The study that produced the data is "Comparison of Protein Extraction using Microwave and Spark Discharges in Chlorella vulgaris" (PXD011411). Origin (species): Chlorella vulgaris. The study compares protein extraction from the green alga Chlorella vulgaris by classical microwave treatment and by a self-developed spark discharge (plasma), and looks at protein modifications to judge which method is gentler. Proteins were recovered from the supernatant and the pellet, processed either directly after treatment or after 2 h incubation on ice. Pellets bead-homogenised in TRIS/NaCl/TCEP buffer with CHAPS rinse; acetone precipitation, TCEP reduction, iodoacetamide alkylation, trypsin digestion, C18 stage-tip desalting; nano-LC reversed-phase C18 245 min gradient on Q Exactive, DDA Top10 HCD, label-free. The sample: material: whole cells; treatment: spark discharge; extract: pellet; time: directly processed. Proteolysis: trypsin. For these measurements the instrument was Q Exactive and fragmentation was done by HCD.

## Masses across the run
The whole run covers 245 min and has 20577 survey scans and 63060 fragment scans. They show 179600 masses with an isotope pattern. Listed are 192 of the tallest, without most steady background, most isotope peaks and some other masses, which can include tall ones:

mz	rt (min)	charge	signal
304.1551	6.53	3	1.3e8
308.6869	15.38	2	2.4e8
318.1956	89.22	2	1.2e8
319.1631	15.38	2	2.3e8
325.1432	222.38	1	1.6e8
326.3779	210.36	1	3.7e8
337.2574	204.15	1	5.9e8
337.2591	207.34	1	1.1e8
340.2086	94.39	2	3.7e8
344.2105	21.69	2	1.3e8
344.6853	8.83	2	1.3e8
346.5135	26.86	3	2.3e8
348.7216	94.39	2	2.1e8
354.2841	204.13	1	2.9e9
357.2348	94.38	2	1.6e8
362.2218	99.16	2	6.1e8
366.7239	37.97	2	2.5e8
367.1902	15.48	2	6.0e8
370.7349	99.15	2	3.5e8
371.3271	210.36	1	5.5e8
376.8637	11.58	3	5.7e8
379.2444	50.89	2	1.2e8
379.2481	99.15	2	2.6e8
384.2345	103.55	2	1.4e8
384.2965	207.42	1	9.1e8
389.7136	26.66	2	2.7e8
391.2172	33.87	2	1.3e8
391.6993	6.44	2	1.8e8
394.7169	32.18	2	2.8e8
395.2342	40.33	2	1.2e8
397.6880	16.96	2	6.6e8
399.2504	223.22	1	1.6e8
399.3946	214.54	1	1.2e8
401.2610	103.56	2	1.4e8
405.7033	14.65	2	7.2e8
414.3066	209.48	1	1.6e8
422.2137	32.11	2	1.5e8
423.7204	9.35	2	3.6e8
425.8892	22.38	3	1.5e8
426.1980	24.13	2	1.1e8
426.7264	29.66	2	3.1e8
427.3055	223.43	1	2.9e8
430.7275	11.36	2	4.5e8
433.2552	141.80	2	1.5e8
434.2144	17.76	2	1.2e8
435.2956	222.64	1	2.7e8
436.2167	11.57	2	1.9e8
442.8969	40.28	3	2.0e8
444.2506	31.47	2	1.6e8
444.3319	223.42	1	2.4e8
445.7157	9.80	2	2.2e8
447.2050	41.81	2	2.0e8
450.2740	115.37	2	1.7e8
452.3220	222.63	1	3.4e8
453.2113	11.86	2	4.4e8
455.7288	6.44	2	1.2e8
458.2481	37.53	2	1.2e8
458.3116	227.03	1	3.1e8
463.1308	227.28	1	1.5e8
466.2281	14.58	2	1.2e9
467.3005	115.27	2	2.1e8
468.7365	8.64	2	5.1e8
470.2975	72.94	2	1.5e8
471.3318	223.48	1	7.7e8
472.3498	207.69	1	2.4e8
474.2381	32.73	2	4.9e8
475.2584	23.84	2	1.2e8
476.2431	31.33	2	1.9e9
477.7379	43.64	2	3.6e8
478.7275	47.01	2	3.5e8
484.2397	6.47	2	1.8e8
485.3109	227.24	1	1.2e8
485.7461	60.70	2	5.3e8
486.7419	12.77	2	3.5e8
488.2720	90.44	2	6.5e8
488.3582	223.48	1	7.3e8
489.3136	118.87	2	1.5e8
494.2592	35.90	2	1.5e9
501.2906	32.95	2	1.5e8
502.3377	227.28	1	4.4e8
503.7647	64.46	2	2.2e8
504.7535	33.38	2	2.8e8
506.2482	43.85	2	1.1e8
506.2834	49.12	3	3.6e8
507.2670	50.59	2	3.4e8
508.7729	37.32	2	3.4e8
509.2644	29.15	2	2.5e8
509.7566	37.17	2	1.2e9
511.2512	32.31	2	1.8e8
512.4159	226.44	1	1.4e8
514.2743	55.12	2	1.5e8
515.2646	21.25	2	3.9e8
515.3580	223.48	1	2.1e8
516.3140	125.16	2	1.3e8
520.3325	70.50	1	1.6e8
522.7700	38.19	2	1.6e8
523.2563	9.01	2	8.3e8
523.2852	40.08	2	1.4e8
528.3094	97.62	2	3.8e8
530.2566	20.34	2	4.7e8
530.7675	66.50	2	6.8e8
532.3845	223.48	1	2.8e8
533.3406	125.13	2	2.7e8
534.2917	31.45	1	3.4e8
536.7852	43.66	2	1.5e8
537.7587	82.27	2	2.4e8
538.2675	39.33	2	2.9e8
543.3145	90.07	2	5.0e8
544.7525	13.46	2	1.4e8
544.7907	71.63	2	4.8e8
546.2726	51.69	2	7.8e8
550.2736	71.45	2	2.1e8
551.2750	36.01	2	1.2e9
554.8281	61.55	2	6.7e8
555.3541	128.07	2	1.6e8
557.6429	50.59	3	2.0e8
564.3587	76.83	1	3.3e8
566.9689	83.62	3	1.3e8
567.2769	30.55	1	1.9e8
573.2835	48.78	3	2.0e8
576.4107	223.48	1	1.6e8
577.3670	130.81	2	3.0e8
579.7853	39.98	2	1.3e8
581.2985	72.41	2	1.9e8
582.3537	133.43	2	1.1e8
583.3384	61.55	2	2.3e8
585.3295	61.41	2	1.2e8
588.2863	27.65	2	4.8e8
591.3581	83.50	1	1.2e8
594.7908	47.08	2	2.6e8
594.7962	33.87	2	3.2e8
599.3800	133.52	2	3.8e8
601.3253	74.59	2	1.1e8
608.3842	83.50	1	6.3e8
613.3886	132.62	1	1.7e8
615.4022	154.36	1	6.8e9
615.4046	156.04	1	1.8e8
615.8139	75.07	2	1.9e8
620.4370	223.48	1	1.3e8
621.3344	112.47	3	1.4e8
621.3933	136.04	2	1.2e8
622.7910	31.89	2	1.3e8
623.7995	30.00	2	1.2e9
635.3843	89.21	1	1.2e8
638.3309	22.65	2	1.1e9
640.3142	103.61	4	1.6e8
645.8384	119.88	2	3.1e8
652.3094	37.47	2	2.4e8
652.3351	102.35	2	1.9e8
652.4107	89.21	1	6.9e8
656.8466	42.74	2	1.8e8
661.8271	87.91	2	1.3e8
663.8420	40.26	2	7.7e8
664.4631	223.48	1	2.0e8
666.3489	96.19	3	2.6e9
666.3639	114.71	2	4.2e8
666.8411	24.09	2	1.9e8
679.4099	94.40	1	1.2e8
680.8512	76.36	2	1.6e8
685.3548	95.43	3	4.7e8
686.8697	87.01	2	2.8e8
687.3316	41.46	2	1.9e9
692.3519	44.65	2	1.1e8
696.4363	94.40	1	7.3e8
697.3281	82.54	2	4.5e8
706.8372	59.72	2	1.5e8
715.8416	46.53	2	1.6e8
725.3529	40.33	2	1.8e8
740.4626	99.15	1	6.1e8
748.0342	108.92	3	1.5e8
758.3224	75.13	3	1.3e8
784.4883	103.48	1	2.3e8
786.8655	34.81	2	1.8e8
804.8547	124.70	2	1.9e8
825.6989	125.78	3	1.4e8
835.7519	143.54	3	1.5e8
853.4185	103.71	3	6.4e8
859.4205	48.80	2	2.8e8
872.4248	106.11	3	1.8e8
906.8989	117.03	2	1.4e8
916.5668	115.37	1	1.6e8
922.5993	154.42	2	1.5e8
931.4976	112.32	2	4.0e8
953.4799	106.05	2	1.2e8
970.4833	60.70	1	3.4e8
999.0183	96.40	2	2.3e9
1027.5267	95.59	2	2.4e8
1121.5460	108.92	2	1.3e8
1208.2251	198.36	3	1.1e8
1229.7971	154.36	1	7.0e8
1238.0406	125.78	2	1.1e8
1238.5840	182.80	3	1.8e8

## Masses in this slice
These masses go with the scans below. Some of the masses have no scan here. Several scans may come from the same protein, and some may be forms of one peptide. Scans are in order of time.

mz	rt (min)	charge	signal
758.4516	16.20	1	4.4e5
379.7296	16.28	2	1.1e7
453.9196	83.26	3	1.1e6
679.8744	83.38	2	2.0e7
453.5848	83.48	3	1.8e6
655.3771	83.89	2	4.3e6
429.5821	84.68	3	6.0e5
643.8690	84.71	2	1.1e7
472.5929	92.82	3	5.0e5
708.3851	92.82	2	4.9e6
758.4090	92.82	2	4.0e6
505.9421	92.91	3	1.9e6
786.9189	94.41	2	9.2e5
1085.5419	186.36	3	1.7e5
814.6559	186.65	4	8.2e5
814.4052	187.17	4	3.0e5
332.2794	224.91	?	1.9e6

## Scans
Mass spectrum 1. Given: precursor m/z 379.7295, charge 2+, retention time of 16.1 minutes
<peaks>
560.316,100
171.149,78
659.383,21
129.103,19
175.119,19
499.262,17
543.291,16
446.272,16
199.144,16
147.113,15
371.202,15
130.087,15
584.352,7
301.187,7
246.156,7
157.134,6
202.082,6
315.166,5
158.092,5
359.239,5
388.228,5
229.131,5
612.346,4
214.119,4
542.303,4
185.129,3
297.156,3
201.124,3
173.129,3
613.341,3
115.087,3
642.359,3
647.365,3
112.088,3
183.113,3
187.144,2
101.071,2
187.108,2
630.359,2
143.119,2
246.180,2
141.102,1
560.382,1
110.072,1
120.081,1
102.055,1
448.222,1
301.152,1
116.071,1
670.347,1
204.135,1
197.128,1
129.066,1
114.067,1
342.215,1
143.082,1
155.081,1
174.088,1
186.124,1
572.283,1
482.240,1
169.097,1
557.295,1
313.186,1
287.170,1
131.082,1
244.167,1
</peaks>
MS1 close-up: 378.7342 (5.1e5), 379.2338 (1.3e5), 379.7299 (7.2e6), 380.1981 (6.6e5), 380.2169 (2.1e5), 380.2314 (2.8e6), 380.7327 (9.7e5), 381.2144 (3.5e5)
Proposed peptide: VVNSLAR
Match confidence: 99%
Protein: ATP synthase subunit alpha, chloroplastic (atpA, P56294)
Ions assigned:
112.088,R-NH3 immonium
157.134,internal-LA-CO
158.092,y1-NH3
171.149,a2
173.129,internal-SL-CO
174.088,internal-NS-CO
175.119,y1
183.113,internal-SL-H2O
185.129,internal-LA
186.124,internal-VN-CO
199.144,b2
201.124,internal-SL
202.082,internal-NS
214.119,internal-VN
229.131,y2-NH3
246.156,y2
297.156,internal-NSL-H2O
301.152,internal-VNS
313.186,b3
315.166,internal-NSL
342.215,y3-NH3
359.239,y3
446.272,y4
542.303,y5-H2O
543.291,y5-NH3
560.316,y5
642.359,y6-NH3
659.383,y6

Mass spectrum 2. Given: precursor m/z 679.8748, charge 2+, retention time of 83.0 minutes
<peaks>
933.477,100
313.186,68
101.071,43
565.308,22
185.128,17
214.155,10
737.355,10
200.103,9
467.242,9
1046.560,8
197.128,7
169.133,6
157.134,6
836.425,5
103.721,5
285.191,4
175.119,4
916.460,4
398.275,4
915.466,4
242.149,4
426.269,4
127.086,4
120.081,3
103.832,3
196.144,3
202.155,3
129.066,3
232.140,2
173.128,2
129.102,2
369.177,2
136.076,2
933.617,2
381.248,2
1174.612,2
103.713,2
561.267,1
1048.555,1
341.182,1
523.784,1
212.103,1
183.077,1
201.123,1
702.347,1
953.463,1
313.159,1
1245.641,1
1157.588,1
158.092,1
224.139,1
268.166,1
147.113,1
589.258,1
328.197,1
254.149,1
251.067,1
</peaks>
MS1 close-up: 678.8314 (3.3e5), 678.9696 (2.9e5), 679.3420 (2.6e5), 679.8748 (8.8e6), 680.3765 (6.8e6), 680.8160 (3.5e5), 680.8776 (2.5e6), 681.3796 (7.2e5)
Proposed peptide: IAQIPVGDGYLGR
Match confidence: 99%
Protein: ATP synthase subunit alpha, chloroplastic (atpA, P56294)
Ions assigned:
101.071,Q immonium
136.076,Y immonium
157.134,a2
158.092,y1-NH3
169.133,internal-PV-CO
175.119,y1
185.128,b2
197.128,internal-PV
200.103,internal-AQ
214.155,internal-QI-CO
232.140,y2
242.149,internal-QI
254.149,internal-PVG
285.191,a3
313.186,b3
328.197,y3-NH3
369.177,y7^2+
398.275,a4
426.269,b4
467.242,y9^2+
523.784,y10^2+
565.308,y5
589.258,internal-PVGDGY
737.355,y7
836.425,y8
915.466,y9-H2O
933.477,y9
1046.560,y10
1157.588,y11-NH3
1174.612,y11

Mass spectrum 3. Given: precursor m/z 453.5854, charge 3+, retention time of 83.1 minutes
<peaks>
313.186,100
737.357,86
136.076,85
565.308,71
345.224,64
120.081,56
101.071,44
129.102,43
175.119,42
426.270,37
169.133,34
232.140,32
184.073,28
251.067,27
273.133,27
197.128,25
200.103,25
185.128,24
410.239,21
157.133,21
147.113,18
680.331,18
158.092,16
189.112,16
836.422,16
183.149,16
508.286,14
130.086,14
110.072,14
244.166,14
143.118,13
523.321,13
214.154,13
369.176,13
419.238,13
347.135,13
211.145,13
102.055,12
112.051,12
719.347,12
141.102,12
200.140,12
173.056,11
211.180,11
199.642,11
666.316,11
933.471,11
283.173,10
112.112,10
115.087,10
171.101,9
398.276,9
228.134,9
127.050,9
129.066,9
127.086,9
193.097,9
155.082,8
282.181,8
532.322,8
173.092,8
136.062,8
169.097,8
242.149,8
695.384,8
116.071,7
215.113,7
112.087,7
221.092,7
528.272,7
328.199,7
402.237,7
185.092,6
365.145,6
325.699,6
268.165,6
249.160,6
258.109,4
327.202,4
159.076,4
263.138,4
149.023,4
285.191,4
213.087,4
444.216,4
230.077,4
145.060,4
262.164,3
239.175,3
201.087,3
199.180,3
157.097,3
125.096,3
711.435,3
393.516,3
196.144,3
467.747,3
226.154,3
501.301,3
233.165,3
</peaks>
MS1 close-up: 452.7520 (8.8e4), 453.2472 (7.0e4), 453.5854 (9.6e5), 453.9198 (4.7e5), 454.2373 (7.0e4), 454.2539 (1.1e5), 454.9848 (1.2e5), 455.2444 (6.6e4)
Same neutral mass as scan 2, at another charge and at about the same time. Recurring here: scan 2's b3, b4, y1, y2, y5, y7, y8 and y9.
Proposed peptide: IAQIPVGDGYLGR
Match confidence: 99%
Protein: ATP synthase subunit alpha, chloroplastic (atpA, P56294)
Ions assigned:
101.071,Q immonium
112.087,R-NH3 immonium
129.102,internal-VG-CO
136.076,Y immonium
145.060,internal-GD-CO
157.097,internal-VG
157.133,a2
158.092,y1-NH3
169.133,internal-PV-CO
173.056,internal-GD
175.119,y1
183.149,internal-IP-CO
185.128,b2
193.097,internal-GY-CO
197.128,internal-PV
200.103,internal-AQ
211.145,internal-IP
214.154,internal-QI-CO
215.113,y2-NH3
221.092,internal-GY
230.077,internal-GDG
232.140,y2
242.149,internal-QI
285.191,a3
313.186,b3
328.199,y3-NH3
345.224,y3
369.176,internal-PVGD
398.276,a4
410.239,internal-AQIP
426.270,b4
508.286,y4
523.321,b5
565.308,y5
680.331,y6
719.347,y7-H2O
737.357,y7
836.422,y8
933.471,y9

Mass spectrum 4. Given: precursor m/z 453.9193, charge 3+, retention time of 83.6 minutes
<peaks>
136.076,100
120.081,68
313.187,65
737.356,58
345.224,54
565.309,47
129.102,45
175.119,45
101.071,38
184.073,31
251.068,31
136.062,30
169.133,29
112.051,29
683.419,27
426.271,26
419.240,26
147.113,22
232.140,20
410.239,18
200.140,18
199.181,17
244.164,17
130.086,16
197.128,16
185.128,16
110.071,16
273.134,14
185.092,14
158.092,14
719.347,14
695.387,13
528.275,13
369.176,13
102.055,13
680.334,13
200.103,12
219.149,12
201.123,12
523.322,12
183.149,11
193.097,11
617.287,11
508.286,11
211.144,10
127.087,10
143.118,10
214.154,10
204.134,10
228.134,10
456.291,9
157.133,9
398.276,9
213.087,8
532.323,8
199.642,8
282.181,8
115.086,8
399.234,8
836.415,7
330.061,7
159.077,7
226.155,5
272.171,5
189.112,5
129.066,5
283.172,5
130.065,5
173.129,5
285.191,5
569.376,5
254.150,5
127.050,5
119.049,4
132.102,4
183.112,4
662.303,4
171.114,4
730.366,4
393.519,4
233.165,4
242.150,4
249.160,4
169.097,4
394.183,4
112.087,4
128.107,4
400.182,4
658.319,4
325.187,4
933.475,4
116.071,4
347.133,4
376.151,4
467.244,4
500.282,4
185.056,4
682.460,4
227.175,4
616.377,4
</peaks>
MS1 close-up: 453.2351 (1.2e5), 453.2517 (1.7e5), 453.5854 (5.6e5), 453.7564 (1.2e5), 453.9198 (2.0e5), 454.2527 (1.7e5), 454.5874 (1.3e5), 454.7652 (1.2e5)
Proposed peptide: IAQIPVGDGYLGR with an M+1 precursor
Match confidence: 99%
Protein: ATP synthase subunit alpha, chloroplastic (atpA, P56294)
Ions assigned:
101.071,Q immonium
112.087,R-NH3 immonium
136.076,Y immonium
157.133,a2
158.092,y1-NH3
175.119,y1
185.128,b2
232.140,y2
254.150,internal-PVG
285.191,a3
313.187,b3
345.224,y3
369.176,internal-PVGD
398.276,a4
410.239,internal-AQIP
426.271,b4
467.244,y9^2+
508.286,y4
523.322,b5
565.309,y5
680.334,y6
719.347,y7-H2O
737.356,y7
933.475,y9

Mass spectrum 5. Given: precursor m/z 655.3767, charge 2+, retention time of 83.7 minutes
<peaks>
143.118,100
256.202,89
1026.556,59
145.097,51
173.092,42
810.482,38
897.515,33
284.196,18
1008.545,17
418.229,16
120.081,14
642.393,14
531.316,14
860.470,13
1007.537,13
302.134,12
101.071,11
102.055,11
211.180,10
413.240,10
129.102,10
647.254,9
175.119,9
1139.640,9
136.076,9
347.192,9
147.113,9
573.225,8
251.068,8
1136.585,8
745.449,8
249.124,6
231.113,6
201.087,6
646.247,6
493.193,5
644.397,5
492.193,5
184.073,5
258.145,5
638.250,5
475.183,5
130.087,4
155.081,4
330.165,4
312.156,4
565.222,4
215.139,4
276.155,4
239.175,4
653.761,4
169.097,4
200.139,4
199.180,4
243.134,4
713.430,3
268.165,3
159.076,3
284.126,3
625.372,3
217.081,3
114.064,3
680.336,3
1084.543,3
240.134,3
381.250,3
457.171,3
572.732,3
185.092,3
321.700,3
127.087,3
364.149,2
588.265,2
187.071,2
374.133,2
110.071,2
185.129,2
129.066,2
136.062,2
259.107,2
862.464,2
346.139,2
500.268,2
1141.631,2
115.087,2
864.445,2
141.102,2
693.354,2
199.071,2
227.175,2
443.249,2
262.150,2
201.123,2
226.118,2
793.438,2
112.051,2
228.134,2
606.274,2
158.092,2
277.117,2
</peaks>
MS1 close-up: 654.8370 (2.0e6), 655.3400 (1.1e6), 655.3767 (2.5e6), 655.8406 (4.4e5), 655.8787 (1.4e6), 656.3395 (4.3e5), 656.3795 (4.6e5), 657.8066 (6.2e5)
Proposed peptide: (cam)-LIESPAPGIISR
Match confidence: 80%
Protein: ATP synthase subunit alpha, chloroplastic (atpA, P56294), if the peptide is right
Ions assigned:
102.055,E immonium
127.087,internal-PG-CO
141.102,internal-PA-CO
143.118,a1
155.081,internal-PG
158.092,y1-NH3
169.097,internal-PA
175.119,y1
185.092,internal-SP
199.071,internal-ES-H2O
199.180,internal-II-CO
201.123,internal-IS
215.139,internal-IE-CO
217.081,internal-ES
226.118,internal-APG
227.175,internal-II
243.134,internal-IE
256.202,a2
262.150,y2
268.165,internal-PGI
284.196,b2
312.156,internal-IES-H2O
321.700,y6^2+
330.165,internal-IES
381.250,internal-PGII
413.240,b3
500.268,b4
625.372,y6-NH3
642.393,y6
713.430,y7
810.482,y8
897.515,y9
1008.545,y10-H2O
1026.556,y10
1139.640,y11

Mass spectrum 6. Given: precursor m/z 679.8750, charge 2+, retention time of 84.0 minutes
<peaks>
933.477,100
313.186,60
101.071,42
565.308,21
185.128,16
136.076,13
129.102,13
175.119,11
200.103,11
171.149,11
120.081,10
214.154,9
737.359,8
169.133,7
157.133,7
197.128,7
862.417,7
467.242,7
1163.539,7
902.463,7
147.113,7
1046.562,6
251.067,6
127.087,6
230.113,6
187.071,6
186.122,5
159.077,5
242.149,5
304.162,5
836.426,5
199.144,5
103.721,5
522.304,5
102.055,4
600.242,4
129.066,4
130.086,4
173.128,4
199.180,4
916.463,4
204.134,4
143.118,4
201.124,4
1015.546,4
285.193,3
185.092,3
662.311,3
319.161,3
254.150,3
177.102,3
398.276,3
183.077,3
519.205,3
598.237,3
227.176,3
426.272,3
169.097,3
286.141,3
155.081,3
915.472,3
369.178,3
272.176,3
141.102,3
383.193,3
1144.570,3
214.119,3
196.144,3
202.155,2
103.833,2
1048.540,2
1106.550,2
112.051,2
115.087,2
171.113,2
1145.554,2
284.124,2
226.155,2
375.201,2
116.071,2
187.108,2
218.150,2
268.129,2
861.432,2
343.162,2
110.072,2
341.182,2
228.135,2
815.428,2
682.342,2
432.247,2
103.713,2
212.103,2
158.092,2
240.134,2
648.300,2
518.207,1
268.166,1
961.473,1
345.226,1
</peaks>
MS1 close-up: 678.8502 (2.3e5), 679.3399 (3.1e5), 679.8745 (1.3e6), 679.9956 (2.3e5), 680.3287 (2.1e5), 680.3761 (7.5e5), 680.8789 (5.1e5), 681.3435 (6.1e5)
Same precursor as scan 2. Shared peaks include that scan's y1, y5, y7, y7^2+, y8, y9, y9^2+ and y10.
Proposed peptide: IAQIPVGDGYLGR
Match confidence: 99%
Protein: ATP synthase subunit alpha, chloroplastic (atpA, P56294)
Ions assigned:
101.071,Q immonium
136.076,Y immonium
143.118,internal-LG-CO
157.133,a2
158.092,y1-NH3
169.133,internal-PV-CO
171.113,internal-LG
175.119,y1
185.128,b2
197.128,internal-PV
200.103,internal-AQ
214.154,internal-QI-CO
242.149,internal-QI
254.150,internal-PVG
285.193,a3
313.186,b3
345.226,y3
369.178,y7^2+
398.276,a4
426.272,b4
467.242,y9^2+
565.308,y5
737.359,y7
836.426,y8
915.472,y9-H2O
933.477,y9
1046.562,y10

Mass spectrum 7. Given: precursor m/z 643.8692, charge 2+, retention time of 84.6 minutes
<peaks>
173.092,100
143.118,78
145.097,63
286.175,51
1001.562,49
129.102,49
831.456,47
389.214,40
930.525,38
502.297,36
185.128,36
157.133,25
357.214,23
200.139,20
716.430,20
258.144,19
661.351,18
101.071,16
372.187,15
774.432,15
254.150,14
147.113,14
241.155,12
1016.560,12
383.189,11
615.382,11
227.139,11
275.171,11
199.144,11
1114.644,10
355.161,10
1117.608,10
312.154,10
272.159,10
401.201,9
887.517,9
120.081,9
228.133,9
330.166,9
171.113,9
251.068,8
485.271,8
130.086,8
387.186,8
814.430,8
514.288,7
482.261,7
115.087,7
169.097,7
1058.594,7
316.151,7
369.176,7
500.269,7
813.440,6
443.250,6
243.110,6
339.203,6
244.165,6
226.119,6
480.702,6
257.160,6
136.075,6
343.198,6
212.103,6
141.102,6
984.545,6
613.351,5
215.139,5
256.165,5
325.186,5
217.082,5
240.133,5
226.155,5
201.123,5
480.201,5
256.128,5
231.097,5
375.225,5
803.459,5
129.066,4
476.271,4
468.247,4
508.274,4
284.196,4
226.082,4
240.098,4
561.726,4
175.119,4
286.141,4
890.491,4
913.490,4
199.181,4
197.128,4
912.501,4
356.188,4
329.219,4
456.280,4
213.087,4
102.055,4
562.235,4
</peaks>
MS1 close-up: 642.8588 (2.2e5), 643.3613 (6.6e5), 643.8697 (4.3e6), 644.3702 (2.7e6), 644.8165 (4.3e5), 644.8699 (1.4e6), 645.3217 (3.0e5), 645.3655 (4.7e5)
Proposed peptide: TAIAVDTILNQK
Match confidence: 99%
Protein: ATP synthase subunit alpha, chloroplastic (atpA, P56294)
Ions assigned:
101.071,Q immonium
129.102,y1-H2O
130.086,y1-NH3
143.118,internal-AV-CO
145.097,a2
147.113,y1
157.133,internal-AI-CO
171.113,internal-AV
173.092,b2
185.128,internal-AI
197.128,internal-TI-H2O
200.139,internal-LN-CO
215.139,internal-TI
217.082,internal-DT
228.133,internal-LN
243.110,internal-NQ
256.165,internal-AIA
257.160,y2-H2O
258.144,y2-NH3
275.171,y2
284.196,internal-IAV
286.141,internal-AVD
286.175,b3
312.154,internal-DTI-H2O
316.151,internal-VDT
329.219,a4
330.166,internal-DTI
339.203,b4-H2O
357.214,b4
372.187,y3-NH3
387.186,internal-AVDT
389.214,y3
443.250,internal-DTIL
456.280,b5
485.271,y4-NH3
502.297,y4
615.382,y5
716.430,y6
813.440,y7-H2O
814.430,y7-NH3
831.456,y7
913.490,y8-NH3
930.525,y8
1001.562,y9
1114.644,y10

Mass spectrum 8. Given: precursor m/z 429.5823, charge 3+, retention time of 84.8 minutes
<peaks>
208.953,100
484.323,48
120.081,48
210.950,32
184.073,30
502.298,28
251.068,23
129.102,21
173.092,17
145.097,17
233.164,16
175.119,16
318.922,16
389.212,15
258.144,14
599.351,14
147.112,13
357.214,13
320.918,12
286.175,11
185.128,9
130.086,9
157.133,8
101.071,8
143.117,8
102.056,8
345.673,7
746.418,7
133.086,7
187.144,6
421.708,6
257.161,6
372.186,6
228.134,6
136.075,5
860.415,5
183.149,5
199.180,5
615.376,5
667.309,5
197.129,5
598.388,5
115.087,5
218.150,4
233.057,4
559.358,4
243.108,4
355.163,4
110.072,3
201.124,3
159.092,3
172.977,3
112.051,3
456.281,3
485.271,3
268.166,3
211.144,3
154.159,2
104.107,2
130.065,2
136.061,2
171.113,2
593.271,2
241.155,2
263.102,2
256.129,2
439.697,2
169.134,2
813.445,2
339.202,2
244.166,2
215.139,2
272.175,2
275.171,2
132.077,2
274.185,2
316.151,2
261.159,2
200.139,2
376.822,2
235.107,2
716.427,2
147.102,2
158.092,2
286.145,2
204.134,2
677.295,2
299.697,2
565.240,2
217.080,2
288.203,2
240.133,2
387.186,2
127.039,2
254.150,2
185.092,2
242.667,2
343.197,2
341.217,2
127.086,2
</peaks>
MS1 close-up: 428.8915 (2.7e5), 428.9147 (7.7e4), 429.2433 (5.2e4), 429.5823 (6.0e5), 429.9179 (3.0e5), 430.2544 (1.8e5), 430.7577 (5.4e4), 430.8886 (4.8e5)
Same neutral mass as scan 7, at another charge and at about the same time. Recurring here: that scan's b4, b5, y1, y2, y3, y4, y5 and y6.
Proposed peptide: TAIAVDTILNQK
Match confidence: 99%
Protein: ATP synthase subunit alpha, chloroplastic (atpA, P56294)
Ions assigned:
101.071,Q immonium
129.102,y1-H2O
130.086,y1-NH3
145.097,a2
147.112,y1
173.092,b2
257.161,y2-H2O
258.144,y2-NH3
268.166,b3-H2O
275.171,y2
286.175,b3
316.151,internal-VDT
339.202,b4-H2O
341.217,internal-ILN
357.214,b4
372.186,y3-NH3
387.186,internal-AVDT
389.212,y3
456.281,b5
485.271,y4-NH3
502.298,y4
615.376,y5
716.427,y6
813.445,y7-H2O

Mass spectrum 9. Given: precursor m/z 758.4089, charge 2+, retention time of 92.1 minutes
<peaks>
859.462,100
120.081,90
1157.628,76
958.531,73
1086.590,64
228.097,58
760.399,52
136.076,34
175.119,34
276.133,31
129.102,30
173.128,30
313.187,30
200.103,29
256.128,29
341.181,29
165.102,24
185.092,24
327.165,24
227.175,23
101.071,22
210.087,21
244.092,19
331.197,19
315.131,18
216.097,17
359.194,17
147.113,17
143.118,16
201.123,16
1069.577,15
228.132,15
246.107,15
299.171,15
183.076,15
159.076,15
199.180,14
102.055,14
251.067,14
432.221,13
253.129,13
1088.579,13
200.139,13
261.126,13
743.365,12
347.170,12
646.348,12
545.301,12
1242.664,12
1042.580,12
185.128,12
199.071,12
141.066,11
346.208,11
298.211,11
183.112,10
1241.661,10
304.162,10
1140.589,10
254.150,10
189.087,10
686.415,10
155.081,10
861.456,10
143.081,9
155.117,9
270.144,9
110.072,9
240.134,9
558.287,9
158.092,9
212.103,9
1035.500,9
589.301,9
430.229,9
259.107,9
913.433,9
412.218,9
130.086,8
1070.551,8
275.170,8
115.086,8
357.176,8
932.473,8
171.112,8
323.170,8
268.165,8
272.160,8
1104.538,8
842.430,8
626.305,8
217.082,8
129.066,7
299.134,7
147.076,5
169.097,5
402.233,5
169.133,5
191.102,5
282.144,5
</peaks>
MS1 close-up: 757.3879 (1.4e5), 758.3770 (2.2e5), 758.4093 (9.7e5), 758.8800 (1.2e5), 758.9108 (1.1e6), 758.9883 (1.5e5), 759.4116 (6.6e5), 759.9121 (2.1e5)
Proposed peptide: ASSIAQVVNTLQER
Match confidence: 99%
Protein: ATP synthase subunit alpha, chloroplastic (atpA, P56294)
Ions assigned:
101.071,Q immonium
102.055,E immonium
141.066,b2-H2O
158.092,y1-NH3
159.076,b2
175.119,y1
228.097,b3-H2O
246.107,b3
254.150,internal-SIA-H2O
272.160,internal-SIA
299.171,internal-AQV
304.162,y2
313.187,internal-IAQ
331.197,a4
341.181,b4-H2O
359.194,b4
402.233,a5
412.218,b5-H2O
430.229,b5
432.221,y3
545.301,y4
558.287,b6
646.348,y5
743.365,y6-NH3
760.399,y6
842.430,y7-NH3
859.462,y7
958.531,y8
1086.590,y9
1140.589,y10-NH3
1157.628,y10

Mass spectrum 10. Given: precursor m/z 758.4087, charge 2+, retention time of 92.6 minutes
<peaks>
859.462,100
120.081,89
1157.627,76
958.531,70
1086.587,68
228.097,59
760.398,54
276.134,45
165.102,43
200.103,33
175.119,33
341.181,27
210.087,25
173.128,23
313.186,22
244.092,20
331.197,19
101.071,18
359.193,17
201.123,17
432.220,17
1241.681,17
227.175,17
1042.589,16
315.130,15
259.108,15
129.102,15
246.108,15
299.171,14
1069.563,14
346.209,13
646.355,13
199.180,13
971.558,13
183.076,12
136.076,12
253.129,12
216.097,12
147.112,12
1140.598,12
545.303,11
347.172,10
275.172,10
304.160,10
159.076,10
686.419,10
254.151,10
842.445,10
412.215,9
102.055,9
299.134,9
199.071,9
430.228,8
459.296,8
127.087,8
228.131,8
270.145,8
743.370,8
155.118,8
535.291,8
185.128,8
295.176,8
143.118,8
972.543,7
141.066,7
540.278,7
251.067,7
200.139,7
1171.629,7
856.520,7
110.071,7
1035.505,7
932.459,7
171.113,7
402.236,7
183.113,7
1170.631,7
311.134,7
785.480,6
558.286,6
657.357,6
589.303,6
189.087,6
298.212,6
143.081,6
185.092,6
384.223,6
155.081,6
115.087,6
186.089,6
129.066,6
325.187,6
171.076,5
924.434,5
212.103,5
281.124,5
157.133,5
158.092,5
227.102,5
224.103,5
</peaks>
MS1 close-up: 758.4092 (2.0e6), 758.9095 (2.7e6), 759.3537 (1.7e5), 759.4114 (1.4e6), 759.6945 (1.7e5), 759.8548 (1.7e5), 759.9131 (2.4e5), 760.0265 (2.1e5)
Same precursor as scan 9. The peaks in common include that scan's y3, y4, y5, y6, y7, y8, y9 and y10.
Proposed peptide: ASSIAQVVNTLQER
Match confidence: 99%
Protein: ATP synthase subunit alpha, chloroplastic (atpA, P56294)
Ions assigned:
101.071,Q immonium
102.055,E immonium
141.066,b2-H2O
157.133,internal-IA-CO
158.092,y1-NH3
159.076,b2
173.128,internal-SI-CO
175.119,y1
183.113,internal-SI-H2O
185.128,internal-IA
200.103,internal-AQ
201.123,internal-SI
216.097,internal-NT
228.097,b3-H2O
246.108,b3
299.171,internal-AQV
304.160,y2
313.186,internal-IAQ
331.197,a4
341.181,b4-H2O
359.193,b4
402.236,a5
412.215,b5-H2O
430.228,b5
432.220,y3
540.278,b6-H2O
545.303,y4
558.286,b6
646.355,y5
657.357,b7
743.370,y6-NH3
760.398,y6
859.462,y7
958.531,y8
1069.563,y9-NH3
1086.587,y9
1140.598,y10-NH3
1157.627,y10
Probably co-isolated: FQAQADAVNLLAGAK [z=2] - y1 147.112, y3 275.172, b2 276.134, y4 346.209, b3 347.172, y5 459.296, y7 686.419, y9 856.520, y11 1042.589, y13 1241.681

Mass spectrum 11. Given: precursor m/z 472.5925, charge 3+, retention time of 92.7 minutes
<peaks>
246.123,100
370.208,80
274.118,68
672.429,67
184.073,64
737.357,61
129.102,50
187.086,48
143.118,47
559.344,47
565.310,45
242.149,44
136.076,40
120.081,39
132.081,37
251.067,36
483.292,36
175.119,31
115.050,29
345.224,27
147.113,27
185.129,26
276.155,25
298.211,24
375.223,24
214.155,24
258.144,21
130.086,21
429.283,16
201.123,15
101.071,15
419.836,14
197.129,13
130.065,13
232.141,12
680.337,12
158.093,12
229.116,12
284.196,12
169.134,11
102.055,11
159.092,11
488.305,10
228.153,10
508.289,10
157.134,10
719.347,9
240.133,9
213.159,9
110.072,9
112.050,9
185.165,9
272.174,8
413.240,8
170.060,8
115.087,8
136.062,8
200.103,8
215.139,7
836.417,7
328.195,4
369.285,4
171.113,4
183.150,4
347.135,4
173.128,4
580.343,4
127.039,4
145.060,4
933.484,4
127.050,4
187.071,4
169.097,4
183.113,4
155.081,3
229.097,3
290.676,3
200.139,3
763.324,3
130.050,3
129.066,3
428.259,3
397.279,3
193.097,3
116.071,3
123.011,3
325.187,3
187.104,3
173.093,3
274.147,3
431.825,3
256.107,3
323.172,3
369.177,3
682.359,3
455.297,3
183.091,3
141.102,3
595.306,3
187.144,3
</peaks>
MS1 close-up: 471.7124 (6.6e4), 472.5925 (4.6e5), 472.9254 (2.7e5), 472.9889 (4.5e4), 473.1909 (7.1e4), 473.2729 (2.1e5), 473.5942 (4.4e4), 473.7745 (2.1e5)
Compared with scan 6, this peptide measures about 57.02 Da heavier. The peaks in common include scan 6's y1, y3, y5, y7 and y9. Moved by the same mass: scan 6's b2 to 242.149, b3 to 370.208, b4 to 483.292.
Proposed peptide: (cam)-IAQIPVGDGYLGR
Match confidence: 90%
Protein: ATP synthase subunit alpha, chloroplastic (atpA, P56294)
Ions assigned:
101.071,Q immonium
136.076,Y immonium
143.118,a1
158.093,y1-NH3
171.113,b1
175.119,y1
214.155,a2
232.141,y2
242.149,b2
328.195,y3-NH3
345.224,y3
369.177,internal-PVGD
370.208,b3
455.297,a4
483.292,b4
508.289,y4
565.310,y5
580.343,b5
680.337,y6
719.347,y7-H2O
737.357,y7
933.484,y9

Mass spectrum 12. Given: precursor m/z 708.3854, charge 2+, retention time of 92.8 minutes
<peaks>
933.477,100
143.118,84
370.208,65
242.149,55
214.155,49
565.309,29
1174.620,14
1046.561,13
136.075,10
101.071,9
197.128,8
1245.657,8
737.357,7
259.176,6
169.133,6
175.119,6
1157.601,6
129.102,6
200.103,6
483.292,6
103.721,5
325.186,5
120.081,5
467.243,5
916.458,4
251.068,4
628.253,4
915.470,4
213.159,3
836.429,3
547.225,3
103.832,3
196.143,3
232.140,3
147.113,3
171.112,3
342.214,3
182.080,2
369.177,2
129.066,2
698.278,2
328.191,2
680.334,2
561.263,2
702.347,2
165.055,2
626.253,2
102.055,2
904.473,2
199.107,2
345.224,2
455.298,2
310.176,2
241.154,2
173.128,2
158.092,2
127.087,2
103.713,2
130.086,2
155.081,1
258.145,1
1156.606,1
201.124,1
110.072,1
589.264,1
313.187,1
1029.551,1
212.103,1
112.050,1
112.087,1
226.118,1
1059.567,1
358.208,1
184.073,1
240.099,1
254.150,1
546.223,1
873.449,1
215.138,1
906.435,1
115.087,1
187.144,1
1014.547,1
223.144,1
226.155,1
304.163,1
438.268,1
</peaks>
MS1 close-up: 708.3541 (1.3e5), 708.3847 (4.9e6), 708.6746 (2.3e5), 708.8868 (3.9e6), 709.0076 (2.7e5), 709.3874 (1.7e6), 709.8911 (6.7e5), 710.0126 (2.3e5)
The same neutral mass as scan 11, at another charge and at about the same time. Recurring here: scan 11's b4, y1, y2, y3, y5, y6, y7 and y9.
Proposed peptide: (cam)-IAQIPVGDGYLGR
Match confidence: 85%
Protein: ATP synthase subunit alpha, chloroplastic (atpA, P56294)
Ions assigned:
101.071,Q immonium
112.087,R-NH3 immonium
136.075,Y immonium
143.118,a1
158.092,y1-NH3
169.133,internal-PV-CO
171.112,b1
175.119,y1
197.128,internal-PV
200.103,internal-AQ
214.155,a2
232.140,y2
242.149,b2
254.150,internal-PVG
313.187,internal-AQI
342.214,a3
345.224,y3
369.177,internal-PVGD
370.208,b3
438.268,internal-QIPV
455.298,a4
467.243,y9^2+
483.292,b4
565.309,y5
589.264,internal-PVGDGY
680.334,y6
737.357,y7
836.429,y8
915.470,y9-H2O
916.458,y9-NH3
933.477,y9
1046.561,y10
1156.606,y11-H2O
1157.601,y11-NH3
1174.620,y11
1245.657,y12

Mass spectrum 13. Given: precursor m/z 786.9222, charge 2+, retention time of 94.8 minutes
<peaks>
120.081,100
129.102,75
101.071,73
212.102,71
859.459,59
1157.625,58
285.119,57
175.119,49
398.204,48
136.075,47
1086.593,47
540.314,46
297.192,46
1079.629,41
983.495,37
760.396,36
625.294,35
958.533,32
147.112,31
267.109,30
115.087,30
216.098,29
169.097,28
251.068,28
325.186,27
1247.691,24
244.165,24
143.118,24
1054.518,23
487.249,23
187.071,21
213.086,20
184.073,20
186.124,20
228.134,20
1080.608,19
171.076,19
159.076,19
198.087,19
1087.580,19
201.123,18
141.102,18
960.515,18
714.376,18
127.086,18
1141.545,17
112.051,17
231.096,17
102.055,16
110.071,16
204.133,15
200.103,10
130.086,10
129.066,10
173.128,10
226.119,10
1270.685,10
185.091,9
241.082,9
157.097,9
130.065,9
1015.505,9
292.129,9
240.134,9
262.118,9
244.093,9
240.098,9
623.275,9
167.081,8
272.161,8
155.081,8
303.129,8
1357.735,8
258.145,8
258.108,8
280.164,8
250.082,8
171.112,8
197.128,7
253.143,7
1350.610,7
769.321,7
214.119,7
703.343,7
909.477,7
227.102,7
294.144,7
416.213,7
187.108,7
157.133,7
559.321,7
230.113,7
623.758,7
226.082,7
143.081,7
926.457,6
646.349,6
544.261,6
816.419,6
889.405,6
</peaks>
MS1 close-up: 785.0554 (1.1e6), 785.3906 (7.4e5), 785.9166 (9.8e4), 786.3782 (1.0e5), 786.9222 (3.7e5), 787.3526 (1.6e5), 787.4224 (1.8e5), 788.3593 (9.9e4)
Against scan 9, the neutral mass is about 57.03 Da heavier. Shared peaks include that scan's y1, y5, y6, y7, y8, y9 and y10. Shifted by that mass: scan 9's b2 to 216.098, b3 to 303.129, b4 to 416.213, b5 to 487.249.
Proposed peptide: (cam)-ASSIAQVVNTLQER
Match confidence: 85%
Protein: ATP synthase subunit alpha, chloroplastic (atpA, P56294)
Ions assigned:
101.071,a1
102.055,E immonium
129.066,b1
175.119,y1
198.087,b2-H2O
216.098,b2
272.161,internal-SIA
285.119,b3-H2O
303.129,b3
398.204,b4-H2O
416.213,b4
487.249,b5
646.349,y5
714.376,b7
760.396,y6
859.459,y7
909.477,b9-H2O
958.533,y8
1086.593,y9
1157.625,y10
1357.735,y12

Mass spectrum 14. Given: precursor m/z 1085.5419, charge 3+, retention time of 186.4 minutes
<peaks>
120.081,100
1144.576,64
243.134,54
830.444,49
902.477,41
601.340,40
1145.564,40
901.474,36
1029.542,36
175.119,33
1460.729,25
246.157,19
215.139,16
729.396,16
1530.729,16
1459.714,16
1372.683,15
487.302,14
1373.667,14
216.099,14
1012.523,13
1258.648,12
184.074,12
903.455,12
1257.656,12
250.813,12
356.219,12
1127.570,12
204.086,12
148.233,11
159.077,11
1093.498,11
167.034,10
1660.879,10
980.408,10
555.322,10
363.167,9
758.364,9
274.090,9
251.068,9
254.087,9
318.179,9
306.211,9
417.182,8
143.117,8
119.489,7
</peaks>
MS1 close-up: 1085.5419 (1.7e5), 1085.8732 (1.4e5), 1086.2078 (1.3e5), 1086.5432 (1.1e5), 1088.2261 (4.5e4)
Proposed peptide: LELAQFAELEAFSQFASDLDQATQNQLAR
Match confidence: 99%
Protein: ATP synthase subunit alpha, chloroplastic (atpA, P56294)
Ions assigned:
120.081,F immonium
159.077,internal-AS
175.119,y1
215.139,a2
216.099,internal-SQ
243.134,b2
246.157,y2
356.219,b3
363.167,internal-FSQ
487.302,y4
555.322,b5
601.340,y5
729.396,y6
830.444,y7
901.474,y8
902.477,b8
903.455,y16^2+
1012.523,y9-NH3
1029.542,y9
1127.570,b10-NH3
1144.576,b10
1257.656,y11
1372.683,y12
1459.714,y13
1460.729,y13 iso1
1530.729,y14

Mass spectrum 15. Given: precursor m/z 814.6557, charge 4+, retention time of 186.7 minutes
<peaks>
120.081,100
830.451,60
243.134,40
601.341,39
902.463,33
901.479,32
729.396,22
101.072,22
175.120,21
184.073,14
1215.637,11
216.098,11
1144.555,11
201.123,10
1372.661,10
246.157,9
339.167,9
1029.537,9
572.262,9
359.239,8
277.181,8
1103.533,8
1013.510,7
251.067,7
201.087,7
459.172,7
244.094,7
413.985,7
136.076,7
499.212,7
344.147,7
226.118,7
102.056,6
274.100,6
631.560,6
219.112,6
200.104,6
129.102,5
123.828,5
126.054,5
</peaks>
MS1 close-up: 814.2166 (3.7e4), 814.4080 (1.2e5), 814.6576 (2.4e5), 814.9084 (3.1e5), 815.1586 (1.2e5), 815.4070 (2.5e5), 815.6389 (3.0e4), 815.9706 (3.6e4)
Proposed peptide: LELAQFAELEAFSQFASDLDQATQNQLAR with an M+1 precursor
Match confidence: 90%
Protein: ATP synthase subunit alpha, chloroplastic (atpA, P56294)
Ions assigned:
101.072,Q immonium
102.056,E immonium
120.081,F immonium
175.120,y1
200.104,internal-AQ
201.087,internal-AE
216.098,internal-SQ
219.112,internal-FA
243.134,b2
244.094,internal-DQ
246.157,y2
344.147,internal-DLD
359.239,y3
601.341,y5
729.396,y6
830.451,y7
901.479,y8
902.463,b8
1029.537,y9
1144.555,y10
1215.637,b11
1372.661,y12

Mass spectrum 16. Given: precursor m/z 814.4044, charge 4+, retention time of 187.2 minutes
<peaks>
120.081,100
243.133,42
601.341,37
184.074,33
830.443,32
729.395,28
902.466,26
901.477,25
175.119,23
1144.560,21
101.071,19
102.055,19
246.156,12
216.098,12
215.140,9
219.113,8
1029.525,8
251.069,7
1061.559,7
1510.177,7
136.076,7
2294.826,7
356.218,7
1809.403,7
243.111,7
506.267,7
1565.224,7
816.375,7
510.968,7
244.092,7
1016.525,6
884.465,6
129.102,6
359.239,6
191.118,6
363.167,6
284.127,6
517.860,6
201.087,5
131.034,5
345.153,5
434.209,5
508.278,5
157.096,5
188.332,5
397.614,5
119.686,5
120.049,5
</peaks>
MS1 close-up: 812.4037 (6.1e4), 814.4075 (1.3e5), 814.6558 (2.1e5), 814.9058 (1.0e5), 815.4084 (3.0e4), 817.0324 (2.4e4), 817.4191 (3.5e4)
Same neutral mass as scan 14, in a different charge state. Recurring here: that scan's b8, y1, y2, y5, y6, y7, y8 and y9.
Proposed peptide: LELAQFAELEAFSQFASDLDQATQNQLAR
Match confidence: 90%
Protein: ATP synthase subunit alpha, chloroplastic (atpA, P56294)
Ions assigned:
101.071,Q immonium
102.055,E immonium
120.081,F immonium
175.119,y1
191.118,internal-FA-CO
201.087,internal-AE
215.140,a2
216.098,internal-SQ
219.113,internal-FA
243.133,b2
244.092,internal-DQ
246.156,y2
345.153,internal-FSQ-H2O
356.218,b3
359.239,y3
363.167,internal-FSQ
506.267,y9-H2O^2+
601.341,y5
729.395,y6
830.443,y7
884.465,b8-H2O
901.477,y8
902.466,b8
1029.525,y9
1144.560,y10

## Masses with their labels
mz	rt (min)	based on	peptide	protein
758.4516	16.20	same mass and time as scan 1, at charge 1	VVNSLAR	atpA
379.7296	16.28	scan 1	VVNSLAR	atpA
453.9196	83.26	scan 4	IAQIPVGDGYLGR with an M+1 precursor	atpA
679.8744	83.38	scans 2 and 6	IAQIPVGDGYLGR	atpA
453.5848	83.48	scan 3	IAQIPVGDGYLGR	atpA
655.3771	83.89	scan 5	(cam)-LIESPAPGIISR (uncertain)	atpA, if the peptide is right
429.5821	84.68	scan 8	TAIAVDTILNQK	atpA
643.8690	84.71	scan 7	TAIAVDTILNQK	atpA
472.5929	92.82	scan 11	(cam)-IAQIPVGDGYLGR	atpA
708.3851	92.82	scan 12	(cam)-IAQIPVGDGYLGR	atpA
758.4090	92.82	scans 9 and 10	ASSIAQVVNTLQER	atpA
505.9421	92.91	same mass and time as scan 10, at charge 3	ASSIAQVVNTLQER	atpA
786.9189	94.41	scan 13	(cam)-ASSIAQVVNTLQER	atpA
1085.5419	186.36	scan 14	LELAQFAELEAFSQFASDLDQATQNQLAR	atpA
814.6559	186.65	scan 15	LELAQFAELEAFSQFASDLDQATQNQLAR with an M+1 precursor	atpA
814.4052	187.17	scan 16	LELAQFAELEAFSQFASDLDQATQNQLAR	atpA
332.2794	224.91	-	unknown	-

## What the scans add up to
- Scans 1, 2, 3, 4, 6, 7, 8, 9, 10, 11, 12, 13, 14, 15 and 16: 5 peptides of ATP synthase subunit alpha, chloroplastic (atpA, P56294). These scans cover residues 95-114, 177-188, 203-216 and 385-413 of its 506 residues. Scan 5 may belong here too.